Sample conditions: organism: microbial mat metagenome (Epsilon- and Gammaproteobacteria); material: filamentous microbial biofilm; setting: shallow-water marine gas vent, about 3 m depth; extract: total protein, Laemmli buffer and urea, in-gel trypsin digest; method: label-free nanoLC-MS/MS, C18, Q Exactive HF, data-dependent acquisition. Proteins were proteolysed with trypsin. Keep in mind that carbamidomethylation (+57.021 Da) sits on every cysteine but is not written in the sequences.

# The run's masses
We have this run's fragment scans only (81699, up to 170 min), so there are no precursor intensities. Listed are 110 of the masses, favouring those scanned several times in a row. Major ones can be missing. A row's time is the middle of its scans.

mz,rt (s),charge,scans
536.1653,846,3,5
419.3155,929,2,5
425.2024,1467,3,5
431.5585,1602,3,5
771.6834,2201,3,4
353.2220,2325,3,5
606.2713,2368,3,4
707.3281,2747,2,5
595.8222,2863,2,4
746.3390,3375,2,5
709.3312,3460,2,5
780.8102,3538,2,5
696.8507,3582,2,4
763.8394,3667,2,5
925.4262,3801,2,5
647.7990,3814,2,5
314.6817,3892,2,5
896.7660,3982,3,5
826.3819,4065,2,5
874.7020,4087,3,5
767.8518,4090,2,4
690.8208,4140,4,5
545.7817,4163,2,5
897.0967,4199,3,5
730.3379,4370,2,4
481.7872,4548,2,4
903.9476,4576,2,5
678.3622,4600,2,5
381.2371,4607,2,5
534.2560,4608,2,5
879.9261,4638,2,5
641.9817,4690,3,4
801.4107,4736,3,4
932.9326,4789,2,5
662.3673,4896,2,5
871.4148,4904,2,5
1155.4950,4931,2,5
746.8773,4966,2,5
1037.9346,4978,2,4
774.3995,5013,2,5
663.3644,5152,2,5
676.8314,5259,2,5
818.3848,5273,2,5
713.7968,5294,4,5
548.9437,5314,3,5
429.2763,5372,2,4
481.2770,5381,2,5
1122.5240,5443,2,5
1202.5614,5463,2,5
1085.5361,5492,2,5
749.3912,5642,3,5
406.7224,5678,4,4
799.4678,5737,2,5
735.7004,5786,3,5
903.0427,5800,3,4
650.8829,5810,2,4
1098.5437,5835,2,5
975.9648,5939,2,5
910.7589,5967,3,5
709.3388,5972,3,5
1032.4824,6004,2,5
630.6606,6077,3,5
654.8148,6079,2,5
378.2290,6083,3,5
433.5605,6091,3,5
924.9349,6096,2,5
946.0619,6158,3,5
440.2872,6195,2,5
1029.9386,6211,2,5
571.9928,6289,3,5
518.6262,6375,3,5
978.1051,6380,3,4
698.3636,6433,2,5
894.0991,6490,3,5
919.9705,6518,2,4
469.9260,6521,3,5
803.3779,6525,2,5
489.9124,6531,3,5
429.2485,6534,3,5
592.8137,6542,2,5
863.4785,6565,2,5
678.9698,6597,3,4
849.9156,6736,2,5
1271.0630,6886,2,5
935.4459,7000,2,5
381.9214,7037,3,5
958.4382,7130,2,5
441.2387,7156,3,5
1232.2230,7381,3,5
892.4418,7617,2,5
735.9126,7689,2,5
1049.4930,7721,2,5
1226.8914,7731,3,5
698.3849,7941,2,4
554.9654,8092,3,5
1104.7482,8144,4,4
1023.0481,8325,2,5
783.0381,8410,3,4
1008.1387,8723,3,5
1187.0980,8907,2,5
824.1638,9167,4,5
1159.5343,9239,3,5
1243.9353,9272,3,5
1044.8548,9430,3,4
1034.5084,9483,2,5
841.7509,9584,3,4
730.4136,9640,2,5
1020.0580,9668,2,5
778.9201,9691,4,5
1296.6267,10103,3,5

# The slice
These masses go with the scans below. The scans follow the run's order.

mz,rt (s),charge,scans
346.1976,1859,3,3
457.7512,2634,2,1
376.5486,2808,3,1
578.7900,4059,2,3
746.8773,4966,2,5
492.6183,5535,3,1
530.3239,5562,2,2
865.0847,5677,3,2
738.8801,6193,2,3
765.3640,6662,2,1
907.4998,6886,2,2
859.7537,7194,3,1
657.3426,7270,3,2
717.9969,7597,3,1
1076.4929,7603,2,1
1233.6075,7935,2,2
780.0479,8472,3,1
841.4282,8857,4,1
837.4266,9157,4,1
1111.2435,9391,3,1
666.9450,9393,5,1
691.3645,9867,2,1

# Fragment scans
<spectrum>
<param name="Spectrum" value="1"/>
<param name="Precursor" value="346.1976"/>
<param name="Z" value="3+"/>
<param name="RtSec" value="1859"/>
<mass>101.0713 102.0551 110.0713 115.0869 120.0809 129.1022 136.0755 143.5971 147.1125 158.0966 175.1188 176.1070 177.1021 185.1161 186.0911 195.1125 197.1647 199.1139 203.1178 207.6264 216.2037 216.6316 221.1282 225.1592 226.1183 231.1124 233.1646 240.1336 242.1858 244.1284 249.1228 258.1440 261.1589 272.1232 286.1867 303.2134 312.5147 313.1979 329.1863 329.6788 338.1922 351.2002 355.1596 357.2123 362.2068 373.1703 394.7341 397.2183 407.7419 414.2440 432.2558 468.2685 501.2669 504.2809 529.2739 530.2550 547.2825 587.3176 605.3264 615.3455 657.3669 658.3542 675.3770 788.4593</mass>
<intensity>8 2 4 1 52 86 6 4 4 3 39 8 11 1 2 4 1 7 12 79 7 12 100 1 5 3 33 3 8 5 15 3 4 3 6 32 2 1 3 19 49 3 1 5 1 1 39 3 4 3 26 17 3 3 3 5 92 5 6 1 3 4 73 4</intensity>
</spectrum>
Peptide candidates: unknown

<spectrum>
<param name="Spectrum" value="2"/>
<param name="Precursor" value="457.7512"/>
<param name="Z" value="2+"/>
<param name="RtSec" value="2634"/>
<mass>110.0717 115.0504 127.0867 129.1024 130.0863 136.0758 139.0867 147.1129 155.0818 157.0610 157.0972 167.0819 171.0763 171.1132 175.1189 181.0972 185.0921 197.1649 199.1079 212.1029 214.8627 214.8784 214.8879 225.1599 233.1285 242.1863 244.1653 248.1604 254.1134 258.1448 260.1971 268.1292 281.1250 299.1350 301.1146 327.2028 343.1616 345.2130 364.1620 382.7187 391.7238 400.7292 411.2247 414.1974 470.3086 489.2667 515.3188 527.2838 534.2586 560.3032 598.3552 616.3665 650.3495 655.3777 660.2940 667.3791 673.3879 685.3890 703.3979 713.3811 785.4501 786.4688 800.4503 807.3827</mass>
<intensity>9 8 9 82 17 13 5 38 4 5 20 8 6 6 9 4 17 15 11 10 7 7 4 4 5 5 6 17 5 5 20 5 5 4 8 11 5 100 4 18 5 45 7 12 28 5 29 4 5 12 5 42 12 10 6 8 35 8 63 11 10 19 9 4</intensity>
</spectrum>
Peptide candidates: {"GGPSTGIPTK": "99%"}
Fragment annotation:
| m/z | ion |
|---|---|
| 115.05 | b_2 |
| 127.09 | int(GP-CO) |
| 129.10 | y_1-H2O |
| 130.09 | y_1-NH3 |
| 147.11 | y_1 |
| 155.08 | int(GP) |
| 157.10 | int(PS-CO) |
| 167.08 | int(PS-H2O) |
| 171.11 | int(GI) |
| 181.10 | int(PT-H2O) |
| 185.09 | int(PS) |
| 199.11 | int(PT) |
| 212.10 | b_3 |
| 248.16 | y_2 |
| 281.13 | b_4-H2O |
| 299.14 | b_4 |
| 327.20 | y_3-H2O |
| 343.16 | int(GPST) |
| 345.21 | y_3 |
| 391.72 | y_8-H2O 2+ |
| 400.73 | y_8 2+ |
| 515.32 | y_5 |
| 598.36 | y_6-H2O |
| 616.37 | y_6 |
| 685.39 | y_7-H2O |
| 703.40 | y_7 |
| 800.45 | y_8 |
Looks chimeric with: KILANDLK, charge 2, m/z 457.79; its peaks: b_2 242.19, y_2 260.20, y_4 489.27, y_5 560.30, b_6 655.38, y_6 673.39, y_7 786.47

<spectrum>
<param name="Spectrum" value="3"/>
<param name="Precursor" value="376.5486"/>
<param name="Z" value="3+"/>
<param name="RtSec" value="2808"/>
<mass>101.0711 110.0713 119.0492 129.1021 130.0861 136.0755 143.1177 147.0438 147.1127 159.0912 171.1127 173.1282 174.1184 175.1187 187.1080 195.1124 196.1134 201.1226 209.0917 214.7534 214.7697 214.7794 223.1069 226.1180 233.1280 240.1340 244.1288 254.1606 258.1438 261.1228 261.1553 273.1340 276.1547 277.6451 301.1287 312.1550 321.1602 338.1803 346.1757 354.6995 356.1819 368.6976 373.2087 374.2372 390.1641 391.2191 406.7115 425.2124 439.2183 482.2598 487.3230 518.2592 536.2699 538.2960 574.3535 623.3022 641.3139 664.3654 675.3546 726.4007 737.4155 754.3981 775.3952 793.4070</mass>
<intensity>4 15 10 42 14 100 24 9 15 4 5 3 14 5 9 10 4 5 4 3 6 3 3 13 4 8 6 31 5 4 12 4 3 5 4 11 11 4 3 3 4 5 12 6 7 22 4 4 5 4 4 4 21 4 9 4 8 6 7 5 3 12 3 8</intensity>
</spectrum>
Peptide candidates: {"RPHYSLLNK": "99%"}
Fragment annotation:
| m/z | ion |
|---|---|
| 110.07 | imm(H) |
| 129.10 | y_1-H2O |
| 130.09 | y_1-NH3 |
| 136.08 | imm(Y) |
| 147.11 | y_1 |
| 173.13 | int(SL-CO) |
| 187.11 | b_3-H2O 2+ |
| 196.11 | b_3 2+ |
| 201.12 | int(SL) |
| 244.13 | y_2-NH3 |
| 254.16 | b_2 |
| 261.16 | y_2 |
| 273.13 | int(HY-CO) |
| 277.65 | b_4 2+ |
| 301.13 | int(HY) |
| 312.16 | b_5-H2O 2+ |
| 321.16 | b_5 2+ |
| 368.70 | b_6-H2O 2+ |
| 373.21 | b_3-H2O |
| 374.24 | y_3 |
| 391.22 | b_3 |
| 482.26 | b_8-H2O 2+ |
| 487.32 | y_4 |
| 536.27 | b_4-H2O |
| 574.35 | y_5 |
| 623.30 | b_5-H2O |
| 641.31 | b_5 |
| 726.40 | a_6 |
| 737.42 | y_6 |
| 754.40 | b_6 |

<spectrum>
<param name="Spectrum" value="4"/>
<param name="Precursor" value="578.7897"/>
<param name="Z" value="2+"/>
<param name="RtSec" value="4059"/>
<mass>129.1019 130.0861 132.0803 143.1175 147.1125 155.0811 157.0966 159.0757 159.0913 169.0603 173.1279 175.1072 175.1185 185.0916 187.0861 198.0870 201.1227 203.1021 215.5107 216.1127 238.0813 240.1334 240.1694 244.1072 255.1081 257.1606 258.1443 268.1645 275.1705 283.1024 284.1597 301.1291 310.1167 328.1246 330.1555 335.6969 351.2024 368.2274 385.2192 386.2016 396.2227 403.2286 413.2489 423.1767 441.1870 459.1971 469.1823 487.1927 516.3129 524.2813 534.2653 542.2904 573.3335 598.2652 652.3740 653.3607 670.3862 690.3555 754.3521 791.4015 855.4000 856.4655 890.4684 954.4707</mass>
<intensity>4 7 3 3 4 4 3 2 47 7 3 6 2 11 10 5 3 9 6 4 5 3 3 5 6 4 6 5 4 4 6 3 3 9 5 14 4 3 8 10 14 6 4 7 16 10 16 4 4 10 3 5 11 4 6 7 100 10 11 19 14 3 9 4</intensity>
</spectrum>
Peptide candidates: {"EGGGWPGIQQK": "99%"}
Fragment annotation:
| m/z | ion |
|---|---|
| 129.10 | y_1-H2O |
| 130.09 | y_1-NH3 |
| 147.11 | y_1 |
| 155.08 | int(PG) |
| 159.08 | a_2 |
| 159.09 | imm(W) |
| 169.06 | b_2-H2O |
| 216.11 | int(GW-CO) |
| 244.11 | int(GW) |
| 257.16 | y_2-H2O |
| 258.14 | y_2-NH3 |
| 268.16 | int(PGI) |
| 275.17 | y_2 |
| 283.10 | b_4-H2O |
| 301.13 | int(GGW) |
| 335.70 | y_6 2+ |
| 385.22 | y_3-H2O |
| 386.20 | y_3-NH3 |
| 396.22 | int(PGIQ) |
| 403.23 | y_3 |
| 459.20 | a_5 |
| 469.18 | b_5-H2O |
| 487.19 | b_5 |
| 516.31 | y_4 |
| 524.28 | int(PGIQQ) |
| 573.33 | y_5 |
| 653.36 | y_6-NH3 |
| 670.39 | y_6 |
| 754.35 | b_8 |
| 856.47 | y_7 |

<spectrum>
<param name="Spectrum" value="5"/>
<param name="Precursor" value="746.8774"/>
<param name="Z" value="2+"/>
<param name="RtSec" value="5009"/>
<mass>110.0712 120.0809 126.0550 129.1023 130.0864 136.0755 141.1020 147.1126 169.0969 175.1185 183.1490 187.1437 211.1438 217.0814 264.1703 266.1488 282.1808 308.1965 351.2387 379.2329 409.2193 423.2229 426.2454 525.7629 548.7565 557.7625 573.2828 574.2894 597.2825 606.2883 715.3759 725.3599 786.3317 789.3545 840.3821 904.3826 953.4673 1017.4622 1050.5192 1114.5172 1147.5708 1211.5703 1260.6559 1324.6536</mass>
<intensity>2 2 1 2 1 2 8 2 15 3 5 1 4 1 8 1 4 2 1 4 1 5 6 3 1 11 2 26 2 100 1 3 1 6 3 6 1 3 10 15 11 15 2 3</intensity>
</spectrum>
Peptide candidates: {"APLPPIDSEM(ox)PPGR": "99%"}
Fragment annotation:
| m/z | ion |
|---|---|
| 141.10 | a_2 |
| 169.10 | b_2 |
| 175.12 | y_1 |
| 183.15 | int(PL-CO) |
| 211.14 | int(PL) |
| 217.08 | int(SE) |
| 264.17 | b_3-H2O |
| 282.18 | b_3 |
| 308.20 | int(PLP) |
| 351.24 | a_4 |
| 379.23 | b_4 |
| 409.22 | y_4-NH3 |
| 423.22 | int(PPID) |
| 426.25 | y_4 |
| 525.76 | y_10-CH4SO 2+ |
| 548.76 | y_10-H2O 2+ |
| 557.76 | y_10 2+ |
| 573.28 | y_5 |
| 574.29 | y_11-CH4SO 2+ |
| 597.28 | y_11-H2O 2+ |
| 606.29 | y_11 2+ |
| 725.36 | y_7-CH4SO |
| 789.35 | y_7 |
| 840.38 | y_8-CH4SO |
| 904.38 | y_8 |
| 953.47 | y_9-CH4SO |
| 1017.46 | y_9 |
| 1050.52 | y_10-CH4SO |
| 1114.52 | y_10 |
| 1147.57 | y_11-CH4SO |
| 1211.57 | y_11 |
| 1260.66 | y_12-CH4SO |
| 1324.65 | y_12 |

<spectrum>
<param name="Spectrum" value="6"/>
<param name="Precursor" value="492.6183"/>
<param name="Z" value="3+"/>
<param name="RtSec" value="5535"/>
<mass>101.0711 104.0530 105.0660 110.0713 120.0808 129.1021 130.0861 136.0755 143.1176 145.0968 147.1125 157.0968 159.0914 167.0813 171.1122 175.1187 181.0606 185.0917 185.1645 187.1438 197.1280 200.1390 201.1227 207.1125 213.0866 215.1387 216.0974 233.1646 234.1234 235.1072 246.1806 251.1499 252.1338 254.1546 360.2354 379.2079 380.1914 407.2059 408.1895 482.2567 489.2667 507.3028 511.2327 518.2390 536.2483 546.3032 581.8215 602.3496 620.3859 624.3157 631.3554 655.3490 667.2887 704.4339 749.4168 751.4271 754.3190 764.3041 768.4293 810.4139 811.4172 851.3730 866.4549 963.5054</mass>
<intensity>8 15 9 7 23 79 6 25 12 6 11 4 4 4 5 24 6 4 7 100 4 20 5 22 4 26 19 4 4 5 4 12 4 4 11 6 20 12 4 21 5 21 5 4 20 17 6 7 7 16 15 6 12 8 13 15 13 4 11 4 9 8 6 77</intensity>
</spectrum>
Peptide candidates: {"TLVAKPDMLFGKR": "99%"}
Fragment annotation:
| m/z | ion |
|---|---|
| 104.05 | imm(M) |
| 120.08 | imm(F) |
| 143.12 | int(VA-CO) |
| 171.11 | int(VA) |
| 175.12 | y_1 |
| 185.09 | int(PD-CO) |
| 187.14 | a_2 |
| 197.13 | b_2-H2O |
| 200.14 | int(AK) |
| 213.09 | int(PD) |
| 215.14 | b_2 |
| 254.15 | y_4 2+ |
| 360.24 | y_3 |
| 482.26 | y_8 2+ |
| 507.30 | y_4 |
| 546.30 | y_9 2+ |
| 581.82 | y_10 2+ |
| 620.39 | y_5 |
| 631.36 | y_11 2+ |
| 751.43 | y_6 |
| 866.45 | y_7 |
| 963.51 | y_8 |

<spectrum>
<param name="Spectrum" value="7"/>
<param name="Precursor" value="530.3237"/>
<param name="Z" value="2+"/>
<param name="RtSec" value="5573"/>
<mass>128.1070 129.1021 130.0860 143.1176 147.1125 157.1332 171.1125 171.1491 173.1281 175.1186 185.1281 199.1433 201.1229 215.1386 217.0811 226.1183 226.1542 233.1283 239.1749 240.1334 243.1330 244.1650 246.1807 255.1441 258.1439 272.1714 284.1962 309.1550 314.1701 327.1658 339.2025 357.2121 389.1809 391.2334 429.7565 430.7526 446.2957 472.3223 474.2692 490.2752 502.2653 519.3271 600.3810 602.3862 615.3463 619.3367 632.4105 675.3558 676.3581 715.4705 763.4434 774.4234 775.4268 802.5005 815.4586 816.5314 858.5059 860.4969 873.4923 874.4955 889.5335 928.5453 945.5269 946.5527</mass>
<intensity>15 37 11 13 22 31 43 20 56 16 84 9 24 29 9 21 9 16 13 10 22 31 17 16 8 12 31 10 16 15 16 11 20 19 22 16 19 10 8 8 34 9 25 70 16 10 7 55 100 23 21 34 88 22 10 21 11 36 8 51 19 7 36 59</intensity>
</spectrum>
Peptide candidates: {"LGSSIGVSIVK": "99%"}
Fragment annotation:
| m/z | ion |
|---|---|
| 129.10 | y_1-H2O |
| 130.09 | y_1-NH3 |
| 143.12 | a_2 |
| 147.11 | y_1 |
| 171.11 | b_2 |
| 240.13 | b_3-H2O |
| 246.18 | y_2 |
| 258.14 | b_3 |
| 327.17 | b_4-H2O |
| 357.21 | int(SIGV) |
| 446.30 | y_4 |
| 602.39 | y_6 |
| 715.47 | y_7 |
| 802.50 | y_8 |
| 889.53 | y_9 |
| 928.55 | y_10-H2O |
| 946.55 | y_10 |

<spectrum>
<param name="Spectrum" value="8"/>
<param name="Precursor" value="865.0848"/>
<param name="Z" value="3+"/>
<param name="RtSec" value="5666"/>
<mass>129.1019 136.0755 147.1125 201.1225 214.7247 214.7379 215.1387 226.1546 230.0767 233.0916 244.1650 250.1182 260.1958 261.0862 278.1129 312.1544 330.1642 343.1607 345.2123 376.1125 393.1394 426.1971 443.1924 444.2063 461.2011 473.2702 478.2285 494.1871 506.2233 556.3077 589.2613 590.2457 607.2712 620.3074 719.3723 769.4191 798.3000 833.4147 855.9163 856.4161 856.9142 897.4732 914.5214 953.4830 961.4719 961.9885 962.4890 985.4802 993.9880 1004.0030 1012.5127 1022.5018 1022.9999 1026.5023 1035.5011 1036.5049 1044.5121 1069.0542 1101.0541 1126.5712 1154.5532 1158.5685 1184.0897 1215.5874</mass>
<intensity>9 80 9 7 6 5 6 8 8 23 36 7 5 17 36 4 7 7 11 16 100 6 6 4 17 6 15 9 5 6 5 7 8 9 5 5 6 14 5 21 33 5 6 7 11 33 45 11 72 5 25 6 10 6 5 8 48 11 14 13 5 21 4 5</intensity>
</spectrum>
Peptide candidates: {"YNDIVPALR(me)EECGVQNTM(ox)QTPK": "10%", "YNDIVPALRE(me)ECGVQNTM(ox)QTPK": "10%", "YNDIVPALREE(me)CGVQNTM(ox)QTPK": "10%"}
Positional isomers that this scan does not fully resolve.
Fragment annotation, assuming the first:
| m/z | ion |
|---|---|
| 129.10 | y_1-H2O |
| 136.08 | imm(Y) |
| 147.11 | y_1 |
| 226.15 | y_2-H2O |
| 230.08 | int(ND) |
| 244.17 | y_2 |
| 250.12 | a_2 |
| 261.09 | b_2-NH3 |
| 278.11 | b_2 |
| 343.16 | int(NDI) |
| 345.21 | y_3 |
| 376.11 | b_3-NH3 |
| 393.14 | b_3 |
| 473.27 | y_4 |
| 478.23 | a_4 |
| 506.22 | b_4 |
| 556.31 | y_5-CH4SO |
| 620.31 | y_5 |
| 1012.51 | y_18-CH4SO 2+ |
| 1035.50 | y_18-H2O 2+ |
| 1044.51 | y_18 2+ |
| 1069.05 | y_19-CH4SO 2+ |
| 1101.05 | y_19 2+ |
| 1126.57 | y_20-CH4SO 2+ |
| 1158.57 | y_20 2+ |
| 1215.59 | y_21 2+ |

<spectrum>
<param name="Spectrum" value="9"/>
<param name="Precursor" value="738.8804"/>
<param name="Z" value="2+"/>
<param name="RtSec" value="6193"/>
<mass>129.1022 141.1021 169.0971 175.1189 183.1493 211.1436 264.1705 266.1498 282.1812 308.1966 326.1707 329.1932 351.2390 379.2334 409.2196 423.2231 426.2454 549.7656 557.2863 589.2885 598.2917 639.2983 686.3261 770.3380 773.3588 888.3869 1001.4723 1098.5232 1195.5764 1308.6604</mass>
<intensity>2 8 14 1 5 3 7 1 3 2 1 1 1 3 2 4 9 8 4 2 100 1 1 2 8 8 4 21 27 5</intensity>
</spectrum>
Relative to scan 5, the neutral mass is about 15.99 Da lighter. Recurring here: scan 5's b_2, b_3, b_4, y_1 and y_4. Shifted by that mass: that scan's y_5 to 557.29, y_7 to 773.36, y_8 to 888.39, y_9 to 1001.47, y_10 to 1098.52.
Peptide candidates: {"APLPPIDSEMPPGR": "99%"}
Fragment annotation:
| m/z | ion |
|---|---|
| 141.10 | a_2 |
| 169.10 | b_2 |
| 175.12 | y_1 |
| 183.15 | int(PL-CO) |
| 211.14 | int(PL) |
| 264.17 | b_3-H2O |
| 282.18 | b_3 |
| 308.20 | int(PLP) |
| 326.17 | int(PID) |
| 329.19 | y_3 |
| 351.24 | a_4 |
| 379.23 | b_4 |
| 409.22 | y_4-NH3 |
| 423.22 | int(PPID) |
| 426.25 | y_4 |
| 549.77 | y_10 2+ |
| 557.29 | y_5 |
| 589.29 | y_11-H2O 2+ |
| 598.29 | y_11 2+ |
| 639.30 | int(PPIDSE) |
| 686.33 | y_6 |
| 773.36 | y_7 |
| 888.39 | y_8 |
| 1001.47 | y_9 |
| 1098.52 | y_10 |
| 1195.58 | y_11 |
| 1308.66 | y_12 |

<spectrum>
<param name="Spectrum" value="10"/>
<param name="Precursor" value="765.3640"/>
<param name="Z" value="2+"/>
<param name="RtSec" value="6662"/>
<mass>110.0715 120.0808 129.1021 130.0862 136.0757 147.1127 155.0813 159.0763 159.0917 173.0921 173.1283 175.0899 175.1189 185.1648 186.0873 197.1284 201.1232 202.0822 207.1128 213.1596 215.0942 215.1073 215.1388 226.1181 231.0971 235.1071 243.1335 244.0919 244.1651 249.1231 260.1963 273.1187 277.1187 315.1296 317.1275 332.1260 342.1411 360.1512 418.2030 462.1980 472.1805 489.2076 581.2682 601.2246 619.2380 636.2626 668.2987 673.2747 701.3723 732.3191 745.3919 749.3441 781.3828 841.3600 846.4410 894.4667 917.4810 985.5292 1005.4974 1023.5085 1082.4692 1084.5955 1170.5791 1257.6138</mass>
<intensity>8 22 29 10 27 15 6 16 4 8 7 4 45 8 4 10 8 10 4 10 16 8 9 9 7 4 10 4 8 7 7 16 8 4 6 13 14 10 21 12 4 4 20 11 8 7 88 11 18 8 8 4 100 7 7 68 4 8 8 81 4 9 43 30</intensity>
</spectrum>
Peptide candidates: {"TGNTFDIISYGADR": "99%"}
Fragment annotation:
| m/z | ion |
|---|---|
| 120.08 | imm(F) |
| 136.08 | imm(Y) |
| 159.08 | b_2 |
| 173.13 | int(IS-CO) |
| 175.12 | y_1 |
| 201.12 | int(IS) |
| 244.09 | int(GAD) |
| 249.12 | int(TF) |
| 273.12 | b_3 |
| 418.20 | y_4 |
| 581.27 | y_5 |
| 619.24 | b_6-NH3 |
| 636.26 | b_6 |
| 668.30 | y_6 |
| 732.32 | b_7-NH3 |
| 749.34 | b_7 |
| 781.38 | y_7 |
| 894.47 | y_8 |
| 1257.61 | y_11 |

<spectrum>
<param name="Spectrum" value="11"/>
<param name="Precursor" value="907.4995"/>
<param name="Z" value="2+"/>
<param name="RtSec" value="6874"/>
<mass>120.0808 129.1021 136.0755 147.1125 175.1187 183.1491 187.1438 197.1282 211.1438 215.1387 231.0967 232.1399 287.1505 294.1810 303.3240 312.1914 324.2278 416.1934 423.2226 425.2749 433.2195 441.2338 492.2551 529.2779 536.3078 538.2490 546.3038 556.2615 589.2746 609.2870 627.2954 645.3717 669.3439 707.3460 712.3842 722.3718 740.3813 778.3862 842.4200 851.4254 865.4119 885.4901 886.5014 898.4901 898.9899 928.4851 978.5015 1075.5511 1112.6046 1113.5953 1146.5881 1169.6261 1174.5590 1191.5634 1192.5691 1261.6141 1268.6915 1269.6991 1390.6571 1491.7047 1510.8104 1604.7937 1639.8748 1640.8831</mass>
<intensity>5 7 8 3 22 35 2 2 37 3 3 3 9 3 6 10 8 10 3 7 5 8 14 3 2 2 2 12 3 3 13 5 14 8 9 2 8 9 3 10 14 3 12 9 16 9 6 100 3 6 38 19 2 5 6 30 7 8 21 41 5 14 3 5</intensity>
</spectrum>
Peptide candidates: {"FREIVGPEANLQTLAR": "90%"}
Fragment annotation:
| m/z | ion |
|---|---|
| 120.08 | imm(F) |
| 175.12 | y_1 |
| 287.15 | b_2-NH3 |
| 416.19 | b_3-NH3 |
| 433.22 | b_3 |
| 529.28 | b_4-NH3 |
| 546.30 | b_4 |
| 645.37 | b_5 |
| 669.34 | b_12-NH3 2+ |
| 886.50 | y_8 |
| 898.49 | parent-H2O 2+ |
| 898.99 | parent-NH3 2+ |
| 928.49 | b_8 |
| 1112.60 | y_10 |
| 1169.63 | y_11 |
| 1268.69 | y_12 |
| 1269.70 | y_12 iso1 |
| 1510.81 | y_14 |
| 1639.87 | b_15 |
| 1640.88 | b_15 iso1 |

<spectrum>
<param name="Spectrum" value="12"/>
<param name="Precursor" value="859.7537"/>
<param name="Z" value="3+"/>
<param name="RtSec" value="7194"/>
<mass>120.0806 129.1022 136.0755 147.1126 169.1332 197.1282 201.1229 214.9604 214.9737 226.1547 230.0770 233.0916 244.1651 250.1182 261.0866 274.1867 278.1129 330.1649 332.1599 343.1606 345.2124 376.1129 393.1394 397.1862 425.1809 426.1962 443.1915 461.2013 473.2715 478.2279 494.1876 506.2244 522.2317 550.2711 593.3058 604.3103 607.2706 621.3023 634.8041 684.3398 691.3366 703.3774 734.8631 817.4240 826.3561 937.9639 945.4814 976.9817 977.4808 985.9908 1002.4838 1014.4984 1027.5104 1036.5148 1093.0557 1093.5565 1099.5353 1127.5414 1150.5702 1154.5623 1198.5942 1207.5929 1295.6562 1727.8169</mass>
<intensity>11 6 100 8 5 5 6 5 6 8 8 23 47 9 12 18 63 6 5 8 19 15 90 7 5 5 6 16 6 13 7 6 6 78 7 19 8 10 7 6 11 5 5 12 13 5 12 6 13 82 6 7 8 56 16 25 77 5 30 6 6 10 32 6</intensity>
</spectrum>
Peptide candidates: {"YNDIVPALR(me)EECGVQNTMQTPK": "15%", "YNDIVPALRE(me)ECGVQNTMQTPK": "15%", "YNDIVPALREE(me)CGVQNTMQTPK": "10%"}
Positional isomers that this scan does not fully resolve.
Fragment annotation, assuming the first:
| m/z | ion |
|---|---|
| 129.10 | y_1-H2O |
| 136.08 | imm(Y) |
| 147.11 | y_1 |
| 169.13 | int(VP-CO) |
| 197.13 | int(VP) |
| 226.15 | y_2-H2O |
| 230.08 | int(ND) |
| 244.17 | y_2 |
| 250.12 | a_2 |
| 261.09 | b_2-NH3 |
| 278.11 | b_2 |
| 343.16 | int(NDI) |
| 345.21 | y_3 |
| 376.11 | b_3-NH3 |
| 393.14 | b_3 |
| 473.27 | y_4 |
| 478.23 | a_4 |
| 506.22 | b_4 |
| 604.31 | y_5 |
| 684.34 | b_6-H2O |
| 1027.51 | y_18-H2O 2+ |
| 1036.51 | y_18 2+ |
| 1093.06 | y_19 2+ |
| 1093.56 | y_19 2+ iso1 |
| 1150.57 | y_20 2+ |
| 1198.59 | y_21-H2O 2+ |
| 1207.59 | y_21 2+ |

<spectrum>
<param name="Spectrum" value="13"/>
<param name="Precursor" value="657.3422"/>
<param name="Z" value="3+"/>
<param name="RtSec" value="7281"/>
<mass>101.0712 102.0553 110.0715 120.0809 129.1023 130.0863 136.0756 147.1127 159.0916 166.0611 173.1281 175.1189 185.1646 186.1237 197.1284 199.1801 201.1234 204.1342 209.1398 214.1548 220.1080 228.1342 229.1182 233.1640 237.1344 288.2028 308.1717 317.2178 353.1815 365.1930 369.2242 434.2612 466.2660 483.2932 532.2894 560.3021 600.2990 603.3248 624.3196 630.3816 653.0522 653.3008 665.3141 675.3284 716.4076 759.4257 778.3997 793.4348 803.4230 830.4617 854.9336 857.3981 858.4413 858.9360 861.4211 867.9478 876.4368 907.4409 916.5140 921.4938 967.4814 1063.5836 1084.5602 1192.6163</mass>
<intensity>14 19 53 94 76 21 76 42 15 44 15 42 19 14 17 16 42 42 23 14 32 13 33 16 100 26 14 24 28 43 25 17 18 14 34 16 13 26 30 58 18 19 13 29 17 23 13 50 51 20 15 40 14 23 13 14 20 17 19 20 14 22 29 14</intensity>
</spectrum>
Peptide candidates: unknown

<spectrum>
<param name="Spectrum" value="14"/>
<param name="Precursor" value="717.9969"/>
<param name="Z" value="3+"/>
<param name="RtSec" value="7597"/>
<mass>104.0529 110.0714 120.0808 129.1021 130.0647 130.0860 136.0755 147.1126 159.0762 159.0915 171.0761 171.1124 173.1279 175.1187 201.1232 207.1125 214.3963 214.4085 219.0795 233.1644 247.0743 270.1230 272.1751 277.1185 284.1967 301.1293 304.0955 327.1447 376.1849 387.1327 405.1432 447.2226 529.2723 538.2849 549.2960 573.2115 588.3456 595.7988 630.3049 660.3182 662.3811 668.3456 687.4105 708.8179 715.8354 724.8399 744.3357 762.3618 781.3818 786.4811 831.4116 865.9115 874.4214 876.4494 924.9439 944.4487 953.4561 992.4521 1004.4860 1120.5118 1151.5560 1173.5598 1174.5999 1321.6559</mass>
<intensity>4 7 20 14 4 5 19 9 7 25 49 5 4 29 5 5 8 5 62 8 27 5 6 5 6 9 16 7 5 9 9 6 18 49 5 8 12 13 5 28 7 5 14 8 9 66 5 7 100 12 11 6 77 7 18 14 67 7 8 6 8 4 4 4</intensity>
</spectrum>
Peptide candidates: {"DMGTWLEEDNIYRPQER": "99%"}
Fragment annotation:
| m/z | ion |
|---|---|
| 104.05 | imm(M) |
| 136.08 | imm(Y) |
| 159.08 | int(GT) |
| 159.09 | imm(W) |
| 175.12 | y_1 |
| 219.08 | a_2 |
| 247.07 | b_2 |
| 304.10 | b_3 |
| 387.13 | b_4-H2O |
| 405.14 | b_4 |
| 529.27 | y_4 |
| 538.28 | y_8 2+ |
| 573.21 | b_5-H2O |
| 595.80 | y_9 2+ |
| 660.32 | y_10 2+ |
| 668.35 | y_5-NH3 |
| 715.84 | y_11-H2O 2+ |
| 724.84 | y_11 2+ |
| 781.38 | y_12 2+ |
| 831.41 | y_6-NH3 |
| 865.91 | y_13-NH3 2+ |
| 874.42 | y_13 2+ |
| 924.94 | y_14 2+ |
| 944.45 | y_15-H2O 2+ |
| 953.46 | y_15 2+ |
| 1173.56 | y_9-NH3 |

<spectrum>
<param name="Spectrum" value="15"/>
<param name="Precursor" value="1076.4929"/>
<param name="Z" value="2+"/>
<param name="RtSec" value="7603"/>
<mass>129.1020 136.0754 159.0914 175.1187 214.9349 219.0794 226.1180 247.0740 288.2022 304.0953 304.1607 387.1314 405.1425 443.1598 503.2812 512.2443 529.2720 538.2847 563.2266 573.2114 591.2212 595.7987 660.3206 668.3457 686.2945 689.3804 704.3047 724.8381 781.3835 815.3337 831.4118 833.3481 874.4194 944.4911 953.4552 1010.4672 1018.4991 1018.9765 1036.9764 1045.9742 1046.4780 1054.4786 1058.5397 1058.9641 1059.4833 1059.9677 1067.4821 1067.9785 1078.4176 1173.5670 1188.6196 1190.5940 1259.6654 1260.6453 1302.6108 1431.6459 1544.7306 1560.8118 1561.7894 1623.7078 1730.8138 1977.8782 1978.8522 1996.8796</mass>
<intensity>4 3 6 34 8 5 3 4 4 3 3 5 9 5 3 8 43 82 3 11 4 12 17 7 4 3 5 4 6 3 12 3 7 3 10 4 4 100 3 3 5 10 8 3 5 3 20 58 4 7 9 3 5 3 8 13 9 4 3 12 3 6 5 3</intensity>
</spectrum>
The same neutral mass as scan 14, at another charge and at about the same time. The peaks in common include that scan's y_4, y_8 2+, y_9 2+, y_10 2+, y_11 2+, y_12 2+, y_13 2+ and y_15 2+.
Peptide candidates: {"DMGTWLEEDNIYRPQER": "99%"}
Fragment annotation:
| m/z | ion |
|---|---|
| 136.08 | imm(Y) |
| 159.09 | imm(W) |
| 175.12 | y_1 |
| 219.08 | a_2 |
| 226.12 | int(PQ) |
| 247.07 | b_2 |
| 304.10 | b_3 |
| 304.16 | y_2 |
| 387.13 | b_4-H2O |
| 405.14 | b_4 |
| 512.24 | y_4-NH3 |
| 529.27 | y_4 |
| 538.28 | y_8 2+ |
| 563.23 | a_5 |
| 573.21 | b_5-H2O |
| 591.22 | b_5 |
| 595.80 | y_9 2+ |
| 660.32 | y_10 2+ |
| 668.35 | y_5-NH3 |
| 686.29 | b_6-H2O |
| 704.30 | b_6 |
| 724.84 | y_11 2+ |
| 781.38 | y_12 2+ |
| 815.33 | b_7-H2O |
| 831.41 | y_6-NH3 |
| 833.35 | b_7 |
| 874.42 | y_13 2+ |
| 944.49 | y_7-NH3 |
| 953.46 | y_15 2+ |
| 1010.47 | y_16-NH3 2+ |
| 1018.98 | y_16 2+ |
| 1058.54 | y_8-NH3 |
| 1067.48 | parent-H2O 2+ |
| 1067.98 | parent-NH3 2+ |
| 1173.57 | y_9-NH3 |
| 1190.59 | y_9 |
| 1302.61 | y_10-NH3 |
| 1431.65 | y_11-NH3 |
| 1544.73 | y_12-NH3 |
| 1623.71 | b_13 |
| 1730.81 | y_13-NH3 |

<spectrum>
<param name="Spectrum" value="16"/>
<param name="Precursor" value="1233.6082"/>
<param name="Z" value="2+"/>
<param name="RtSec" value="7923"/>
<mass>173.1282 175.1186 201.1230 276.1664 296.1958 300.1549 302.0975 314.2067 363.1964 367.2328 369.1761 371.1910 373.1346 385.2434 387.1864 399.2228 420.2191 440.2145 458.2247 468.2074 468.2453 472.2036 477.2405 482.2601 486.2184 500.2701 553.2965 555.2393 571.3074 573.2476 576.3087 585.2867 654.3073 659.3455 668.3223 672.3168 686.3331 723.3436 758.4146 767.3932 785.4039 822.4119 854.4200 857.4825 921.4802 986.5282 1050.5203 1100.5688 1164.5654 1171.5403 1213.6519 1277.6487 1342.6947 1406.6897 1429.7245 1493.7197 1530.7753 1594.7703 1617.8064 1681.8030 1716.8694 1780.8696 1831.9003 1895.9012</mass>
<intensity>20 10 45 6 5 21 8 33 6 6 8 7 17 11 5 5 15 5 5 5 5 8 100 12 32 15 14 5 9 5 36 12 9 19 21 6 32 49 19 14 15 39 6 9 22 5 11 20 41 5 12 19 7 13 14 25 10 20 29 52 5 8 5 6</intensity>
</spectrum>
Peptide candidates: {"SVLADADVTTSEIN(deam)EIVMVGGSTR picked at isotope +1": "90%"}
Fragment annotation:
| m/z | ion |
|---|---|
| 175.12 | y_1 |
| 276.17 | y_2 |
| 363.20 | y_3 |
| 420.22 | y_4 |
| 468.25 | b_5-H2O |
| 477.24 | y_5 |
| 576.31 | y_6 |
| 654.31 | b_7-H2O |
| 672.32 | b_7 |
| 854.42 | b_9-H2O |
| 1171.54 | b_12-H2O |

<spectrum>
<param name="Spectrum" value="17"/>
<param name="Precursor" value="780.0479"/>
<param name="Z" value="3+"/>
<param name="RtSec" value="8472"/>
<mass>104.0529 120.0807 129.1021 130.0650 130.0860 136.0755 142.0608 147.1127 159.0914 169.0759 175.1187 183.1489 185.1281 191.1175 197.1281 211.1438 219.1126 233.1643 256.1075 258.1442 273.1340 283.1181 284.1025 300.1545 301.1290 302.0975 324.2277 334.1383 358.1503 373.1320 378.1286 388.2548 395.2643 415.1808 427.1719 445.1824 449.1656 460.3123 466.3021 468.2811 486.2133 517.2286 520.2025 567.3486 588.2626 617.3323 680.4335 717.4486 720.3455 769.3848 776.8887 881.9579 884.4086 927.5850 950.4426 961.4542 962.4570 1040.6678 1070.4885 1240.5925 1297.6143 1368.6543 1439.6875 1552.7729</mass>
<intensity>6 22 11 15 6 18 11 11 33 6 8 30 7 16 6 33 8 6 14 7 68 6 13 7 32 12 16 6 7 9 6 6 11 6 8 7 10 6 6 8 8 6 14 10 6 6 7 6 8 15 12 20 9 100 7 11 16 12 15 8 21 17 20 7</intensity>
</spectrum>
Peptide candidates: no peptide assigned

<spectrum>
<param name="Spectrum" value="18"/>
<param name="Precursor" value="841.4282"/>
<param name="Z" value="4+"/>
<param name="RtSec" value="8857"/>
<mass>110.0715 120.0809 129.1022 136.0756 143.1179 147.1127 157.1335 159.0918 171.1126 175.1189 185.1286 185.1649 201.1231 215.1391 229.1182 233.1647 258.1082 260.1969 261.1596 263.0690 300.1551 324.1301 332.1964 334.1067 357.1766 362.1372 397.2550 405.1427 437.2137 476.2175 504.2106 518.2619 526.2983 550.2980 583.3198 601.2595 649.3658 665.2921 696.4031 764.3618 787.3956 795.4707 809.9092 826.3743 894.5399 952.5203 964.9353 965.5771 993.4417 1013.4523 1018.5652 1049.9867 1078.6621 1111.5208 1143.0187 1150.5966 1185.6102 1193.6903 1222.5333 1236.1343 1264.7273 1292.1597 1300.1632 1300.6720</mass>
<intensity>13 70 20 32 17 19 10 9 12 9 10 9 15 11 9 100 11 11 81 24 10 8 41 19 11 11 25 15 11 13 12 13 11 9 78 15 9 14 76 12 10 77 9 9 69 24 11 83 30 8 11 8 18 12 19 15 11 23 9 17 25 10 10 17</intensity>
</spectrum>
Peptide candidates: {"FLAADM(ox)VQTANSGHPGAPM(ox)GLADIAVVLGEHLK": "99%"}
Fragment annotation:
| m/z | ion |
|---|---|
| 110.07 | imm(H) |
| 120.08 | imm(F) |
| 129.10 | y_1-H2O |
| 143.12 | int(GL-CO) |
| 147.11 | y_1 |
| 157.13 | int(LA-CO) |
| 171.11 | int(GL) |
| 185.13 | int(LA) |
| 201.12 | int(DI-CO) |
| 229.12 | int(DI) |
| 233.16 | a_2 |
| 258.11 | int(AAD) |
| 260.20 | y_2 |
| 261.16 | b_2 |
| 263.07 | int(DM(ox)) |
| 300.16 | int(LAD) |
| 324.13 | int(GEH) |
| 332.20 | b_3 |
| 334.11 | int(ADM(ox)) |
| 357.18 | int(GLAD) |
| 362.14 | int(DM(ox)V) |
| 397.26 | y_3 |
| 405.14 | int(AADM(ox)) |
| 437.21 | int(LGEH) |
| 476.22 | int(M(ox)VQT) |
| 518.26 | b_5 |
| 526.30 | y_4 |
| 583.32 | y_5 |
| 665.29 | b_6 |
| 696.40 | y_6 |
| 764.36 | b_7 |
| 795.47 | y_7 |
| 894.54 | y_8 |
| 952.52 | y_19 2+ |
| 964.94 | b_19 2+ |
| 965.58 | y_9 |
| 993.44 | b_20 2+ |
| 1049.99 | b_21 2+ |
| 1078.66 | y_10 |
| 1143.02 | b_23 2+ |
| 1185.61 | y_24 2+ |
| 1193.69 | y_11 |
| 1236.13 | y_25 2+ |
| 1264.73 | y_12 |
| 1300.16 | y_26 2+ |
| 1300.67 | y_26 2+ iso1 |

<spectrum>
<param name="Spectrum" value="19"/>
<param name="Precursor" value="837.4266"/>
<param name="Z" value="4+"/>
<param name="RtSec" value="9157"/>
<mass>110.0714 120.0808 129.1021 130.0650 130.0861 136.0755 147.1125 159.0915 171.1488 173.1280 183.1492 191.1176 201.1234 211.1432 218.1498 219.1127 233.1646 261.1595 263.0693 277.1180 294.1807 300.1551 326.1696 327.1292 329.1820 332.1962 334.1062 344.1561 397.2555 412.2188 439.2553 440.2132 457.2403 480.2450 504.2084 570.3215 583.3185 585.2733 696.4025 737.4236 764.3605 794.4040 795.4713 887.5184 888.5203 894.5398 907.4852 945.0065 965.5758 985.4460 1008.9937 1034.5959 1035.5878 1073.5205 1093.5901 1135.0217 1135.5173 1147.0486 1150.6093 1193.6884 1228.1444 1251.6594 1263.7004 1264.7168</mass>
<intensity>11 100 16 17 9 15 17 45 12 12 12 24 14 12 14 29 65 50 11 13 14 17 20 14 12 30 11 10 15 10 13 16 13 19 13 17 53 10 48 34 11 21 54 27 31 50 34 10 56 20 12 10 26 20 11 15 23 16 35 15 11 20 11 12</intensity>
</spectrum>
Against scan 18, this peptide measures about 16.01 Da lighter. Recurring here: that scan's y_3, y_5, y_6, y_7, y_8, y_9, y_11 and y_12. Shifted by that mass, divided by the ion's charge: that scan's b_20 2+ to 985.45, b_23 2+ to 1135.02, y_25 2+ to 1228.14.
Peptide candidates: {"FLAADM(ox)VQTANSGHPGAPMGLADIAVVLGEHLK": "85%"}
Fragment annotation:
| m/z | ion |
|---|---|
| 110.07 | imm(H) |
| 120.08 | imm(F) |
| 129.10 | y_1-H2O |
| 130.09 | y_1-NH3 |
| 147.11 | y_1 |
| 233.16 | a_2 |
| 261.16 | b_2 |
| 263.07 | int(DM(ox)) |
| 300.16 | int(LAD) |
| 329.18 | int(VQT) |
| 332.20 | b_3 |
| 334.11 | int(ADM(ox)) |
| 397.26 | y_3 |
| 439.26 | y_8-NH3 2+ |
| 583.32 | y_5 |
| 585.27 | int(PMGLAD) |
| 696.40 | y_6 |
| 764.36 | b_7 |
| 795.47 | y_7 |
| 894.54 | y_8 |
| 965.58 | y_9 |
| 985.45 | b_20 2+ |
| 1135.02 | b_23 2+ |
| 1135.52 | b_23 2+ iso1 |
| 1193.69 | y_11 |
| 1228.14 | y_25 2+ |
| 1264.72 | y_12 |

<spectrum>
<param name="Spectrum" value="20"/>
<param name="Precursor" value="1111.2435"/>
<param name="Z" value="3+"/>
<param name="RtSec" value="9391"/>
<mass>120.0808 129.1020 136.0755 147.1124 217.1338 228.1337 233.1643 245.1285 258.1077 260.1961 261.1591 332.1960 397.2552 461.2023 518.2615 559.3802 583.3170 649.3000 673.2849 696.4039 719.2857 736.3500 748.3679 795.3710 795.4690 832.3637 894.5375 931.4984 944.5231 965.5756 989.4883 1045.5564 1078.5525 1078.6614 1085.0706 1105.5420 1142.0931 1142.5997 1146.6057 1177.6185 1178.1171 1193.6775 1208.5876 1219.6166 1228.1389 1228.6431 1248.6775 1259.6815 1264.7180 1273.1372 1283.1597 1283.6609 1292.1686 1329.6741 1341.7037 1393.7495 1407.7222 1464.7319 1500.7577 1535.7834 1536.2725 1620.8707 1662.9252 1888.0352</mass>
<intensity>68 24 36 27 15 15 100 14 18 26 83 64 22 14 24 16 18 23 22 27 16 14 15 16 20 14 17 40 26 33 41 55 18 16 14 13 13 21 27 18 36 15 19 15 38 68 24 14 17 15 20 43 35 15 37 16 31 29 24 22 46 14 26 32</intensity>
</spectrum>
Peptide candidates: {"FLAADMVQTANSGHPGAPMGLADIAVVLGEHLK picked at isotope +1": "99%"}
Fragment annotation:
| m/z | ion |
|---|---|
| 120.08 | imm(F) |
| 129.10 | y_1-H2O |
| 147.11 | y_1 |
| 228.13 | int(VQ) |
| 233.16 | a_2 |
| 258.11 | int(AAD) |
| 260.20 | y_2 |
| 261.16 | b_2 |
| 332.20 | b_3 |
| 397.26 | y_3 |
| 518.26 | b_5 |
| 583.32 | y_5 |
| 649.30 | b_6 |
| 696.40 | y_6 |
| 748.37 | b_7 |
| 795.47 | y_7 |
| 894.54 | y_8 |
| 944.52 | y_19 2+ |
| 965.58 | y_9 |
| 1078.66 | y_10 |
| 1085.07 | y_22 2+ |
| 1142.09 | y_23 2+ |
| 1142.60 | y_23 2+ iso1 |
| 1177.62 | y_24 2+ |
| 1178.12 | y_24 2+ iso1 |
| 1193.68 | y_11 |
| 1219.62 | y_25-NH3 2+ |
| 1228.14 | y_25 2+ |
| 1228.64 | y_25 2+ iso1 |
| 1264.72 | y_12 |
| 1283.16 | y_26-H2O 2+ |
| 1283.66 | y_26-NH3 2+ |
| 1292.17 | y_26 2+ |
| 1341.70 | y_27 2+ |
| 1464.73 | y_29 2+ |
| 1535.78 | y_31 2+ |
| 1536.27 | y_31 2+ iso1 |
| 1662.93 | y_16 |
| 1888.04 | y_19 |

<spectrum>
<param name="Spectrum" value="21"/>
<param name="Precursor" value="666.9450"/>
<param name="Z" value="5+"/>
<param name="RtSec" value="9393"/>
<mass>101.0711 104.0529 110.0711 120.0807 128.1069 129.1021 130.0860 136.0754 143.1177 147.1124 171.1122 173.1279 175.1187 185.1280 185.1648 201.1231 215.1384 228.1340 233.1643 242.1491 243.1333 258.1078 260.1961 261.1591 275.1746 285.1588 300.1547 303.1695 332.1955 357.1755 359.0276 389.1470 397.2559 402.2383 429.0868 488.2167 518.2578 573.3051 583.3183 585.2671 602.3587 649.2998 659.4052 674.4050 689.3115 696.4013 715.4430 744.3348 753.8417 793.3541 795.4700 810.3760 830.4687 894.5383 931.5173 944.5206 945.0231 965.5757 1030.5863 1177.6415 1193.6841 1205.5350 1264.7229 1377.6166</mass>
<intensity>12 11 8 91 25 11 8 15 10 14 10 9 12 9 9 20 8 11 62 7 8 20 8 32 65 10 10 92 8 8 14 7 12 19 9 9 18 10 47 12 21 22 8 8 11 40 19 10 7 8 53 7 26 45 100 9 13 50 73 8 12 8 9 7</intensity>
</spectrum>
Relative to scan 19, this peptide measures about 15.99 Da lighter. The peaks in common include scan 19's y_3, y_5, y_6, y_7, y_8, y_9, y_11 and y_12.
Peptide candidates: {"FLAADMVQTANSGHPGAPMGLADIAVVLGEHLK": "90%"}
Fragment annotation:
| m/z | ion |
|---|---|
| 101.07 | imm(Q) |
| 104.05 | imm(M) |
| 110.07 | imm(H) |
| 120.08 | imm(F) |
| 129.10 | y_1-H2O |
| 130.09 | y_1-NH3 |
| 143.12 | int(GL-CO) |
| 147.11 | y_1 |
| 171.11 | int(GL) |
| 185.13 | int(LA) |
| 228.13 | int(VQ) |
| 233.16 | a_2 |
| 242.15 | int(GLA) |
| 258.11 | int(AAD) |
| 260.20 | y_2 |
| 261.16 | b_2 |
| 300.15 | int(LAD) |
| 332.20 | b_3 |
| 357.18 | int(GLAD) |
| 389.15 | int(AADM) |
| 397.26 | y_3 |
| 518.26 | b_5 |
| 583.32 | y_5 |
| 585.27 | int(PMGLAD) |
| 649.30 | b_6 |
| 696.40 | y_6 |
| 795.47 | y_7 |
| 894.54 | y_8 |
| 944.52 | y_19 2+ |
| 945.02 | y_19 2+ iso1 |
| 965.58 | y_9 |
| 1193.68 | y_11 |
| 1264.72 | y_12 |

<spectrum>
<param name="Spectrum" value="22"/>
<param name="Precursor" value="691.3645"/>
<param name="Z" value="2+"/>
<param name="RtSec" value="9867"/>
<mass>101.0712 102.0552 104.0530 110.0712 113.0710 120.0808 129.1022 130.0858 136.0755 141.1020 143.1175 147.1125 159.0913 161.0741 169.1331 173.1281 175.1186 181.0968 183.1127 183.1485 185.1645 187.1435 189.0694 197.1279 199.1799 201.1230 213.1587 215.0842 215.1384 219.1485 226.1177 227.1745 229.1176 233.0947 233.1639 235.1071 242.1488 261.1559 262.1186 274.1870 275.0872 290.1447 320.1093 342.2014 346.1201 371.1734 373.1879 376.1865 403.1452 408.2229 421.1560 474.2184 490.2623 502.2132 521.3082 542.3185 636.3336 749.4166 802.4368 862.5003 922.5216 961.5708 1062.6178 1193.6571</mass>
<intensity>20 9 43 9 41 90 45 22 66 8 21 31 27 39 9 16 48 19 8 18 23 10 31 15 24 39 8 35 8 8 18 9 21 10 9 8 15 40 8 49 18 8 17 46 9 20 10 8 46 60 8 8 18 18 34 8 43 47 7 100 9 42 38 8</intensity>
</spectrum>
Peptide candidates: {"GMMTVLLDIFNK": "99%"}
Fragment annotation:
| m/z | ion |
|---|---|
| 104.05 | imm(M) |
| 120.08 | imm(F) |
| 129.10 | y_1-H2O |
| 130.09 | y_1-NH3 |
| 147.11 | y_1 |
| 161.07 | a_2 |
| 173.13 | int(TV-CO) |
| 183.11 | int(TV-H2O) |
| 185.16 | int(VL-CO) |
| 189.07 | b_2 |
| 199.18 | int(LL-CO) |
| 201.12 | int(TV) |
| 213.16 | int(VL) |
| 215.08 | int(MT-H2O) |
| 227.17 | int(LL) |
| 229.12 | int(LD) |
| 233.09 | int(MT) |
| 261.16 | y_2 |
| 262.12 | int(FN) |
| 320.11 | b_3 |
| 342.20 | int(LLD) |
| 376.19 | int(DIF) |
| 403.15 | b_4-H2O |
| 408.22 | y_3 |
| 421.16 | b_4 |
| 502.21 | b_5-H2O |
| 521.31 | y_4 |
| 636.33 | y_5 |
| 749.42 | y_6 |
| 862.50 | y_7 |
| 961.57 | y_8 |
| 1062.62 | y_9 |
| 1193.66 | y_10 |

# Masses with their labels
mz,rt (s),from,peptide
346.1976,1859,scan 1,no label
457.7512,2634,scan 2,GGPSTGIPTK
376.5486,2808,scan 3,RPHYSLLNK
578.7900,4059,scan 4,EGGGWPGIQQK
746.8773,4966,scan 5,APLPPIDSEM(ox)PPGR
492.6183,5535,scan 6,TLVAKPDMLFGKR
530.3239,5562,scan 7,LGSSIGVSIVK
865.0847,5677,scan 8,YNDIVPALR(me)EECGVQNTM(ox)QTPK (only a guess)
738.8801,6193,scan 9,APLPPIDSEMPPGR
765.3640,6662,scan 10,TGNTFDIISYGADR
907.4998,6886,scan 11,FREIVGPEANLQTLAR
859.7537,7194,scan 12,YNDIVPALR(me)EECGVQNTMQTPK (only a guess)
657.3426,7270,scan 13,no label
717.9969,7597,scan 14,DMGTWLEEDNIYRPQER
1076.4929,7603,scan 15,DMGTWLEEDNIYRPQER
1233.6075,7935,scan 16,SVLADADVTTSEIN(deam)EIVMVGGSTR picked at isotope +1
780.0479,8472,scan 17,no label
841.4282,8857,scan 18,FLAADM(ox)VQTANSGHPGAPM(ox)GLADIAVVLGEHLK
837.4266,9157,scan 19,FLAADM(ox)VQTANSGHPGAPMGLADIAVVLGEHLK
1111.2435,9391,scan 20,FLAADMVQTANSGHPGAPMGLADIAVVLGEHLK picked at isotope +1
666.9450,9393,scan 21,FLAADMVQTANSGHPGAPMGLADIAVVLGEHLK
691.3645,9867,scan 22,GMMTVLLDIFNK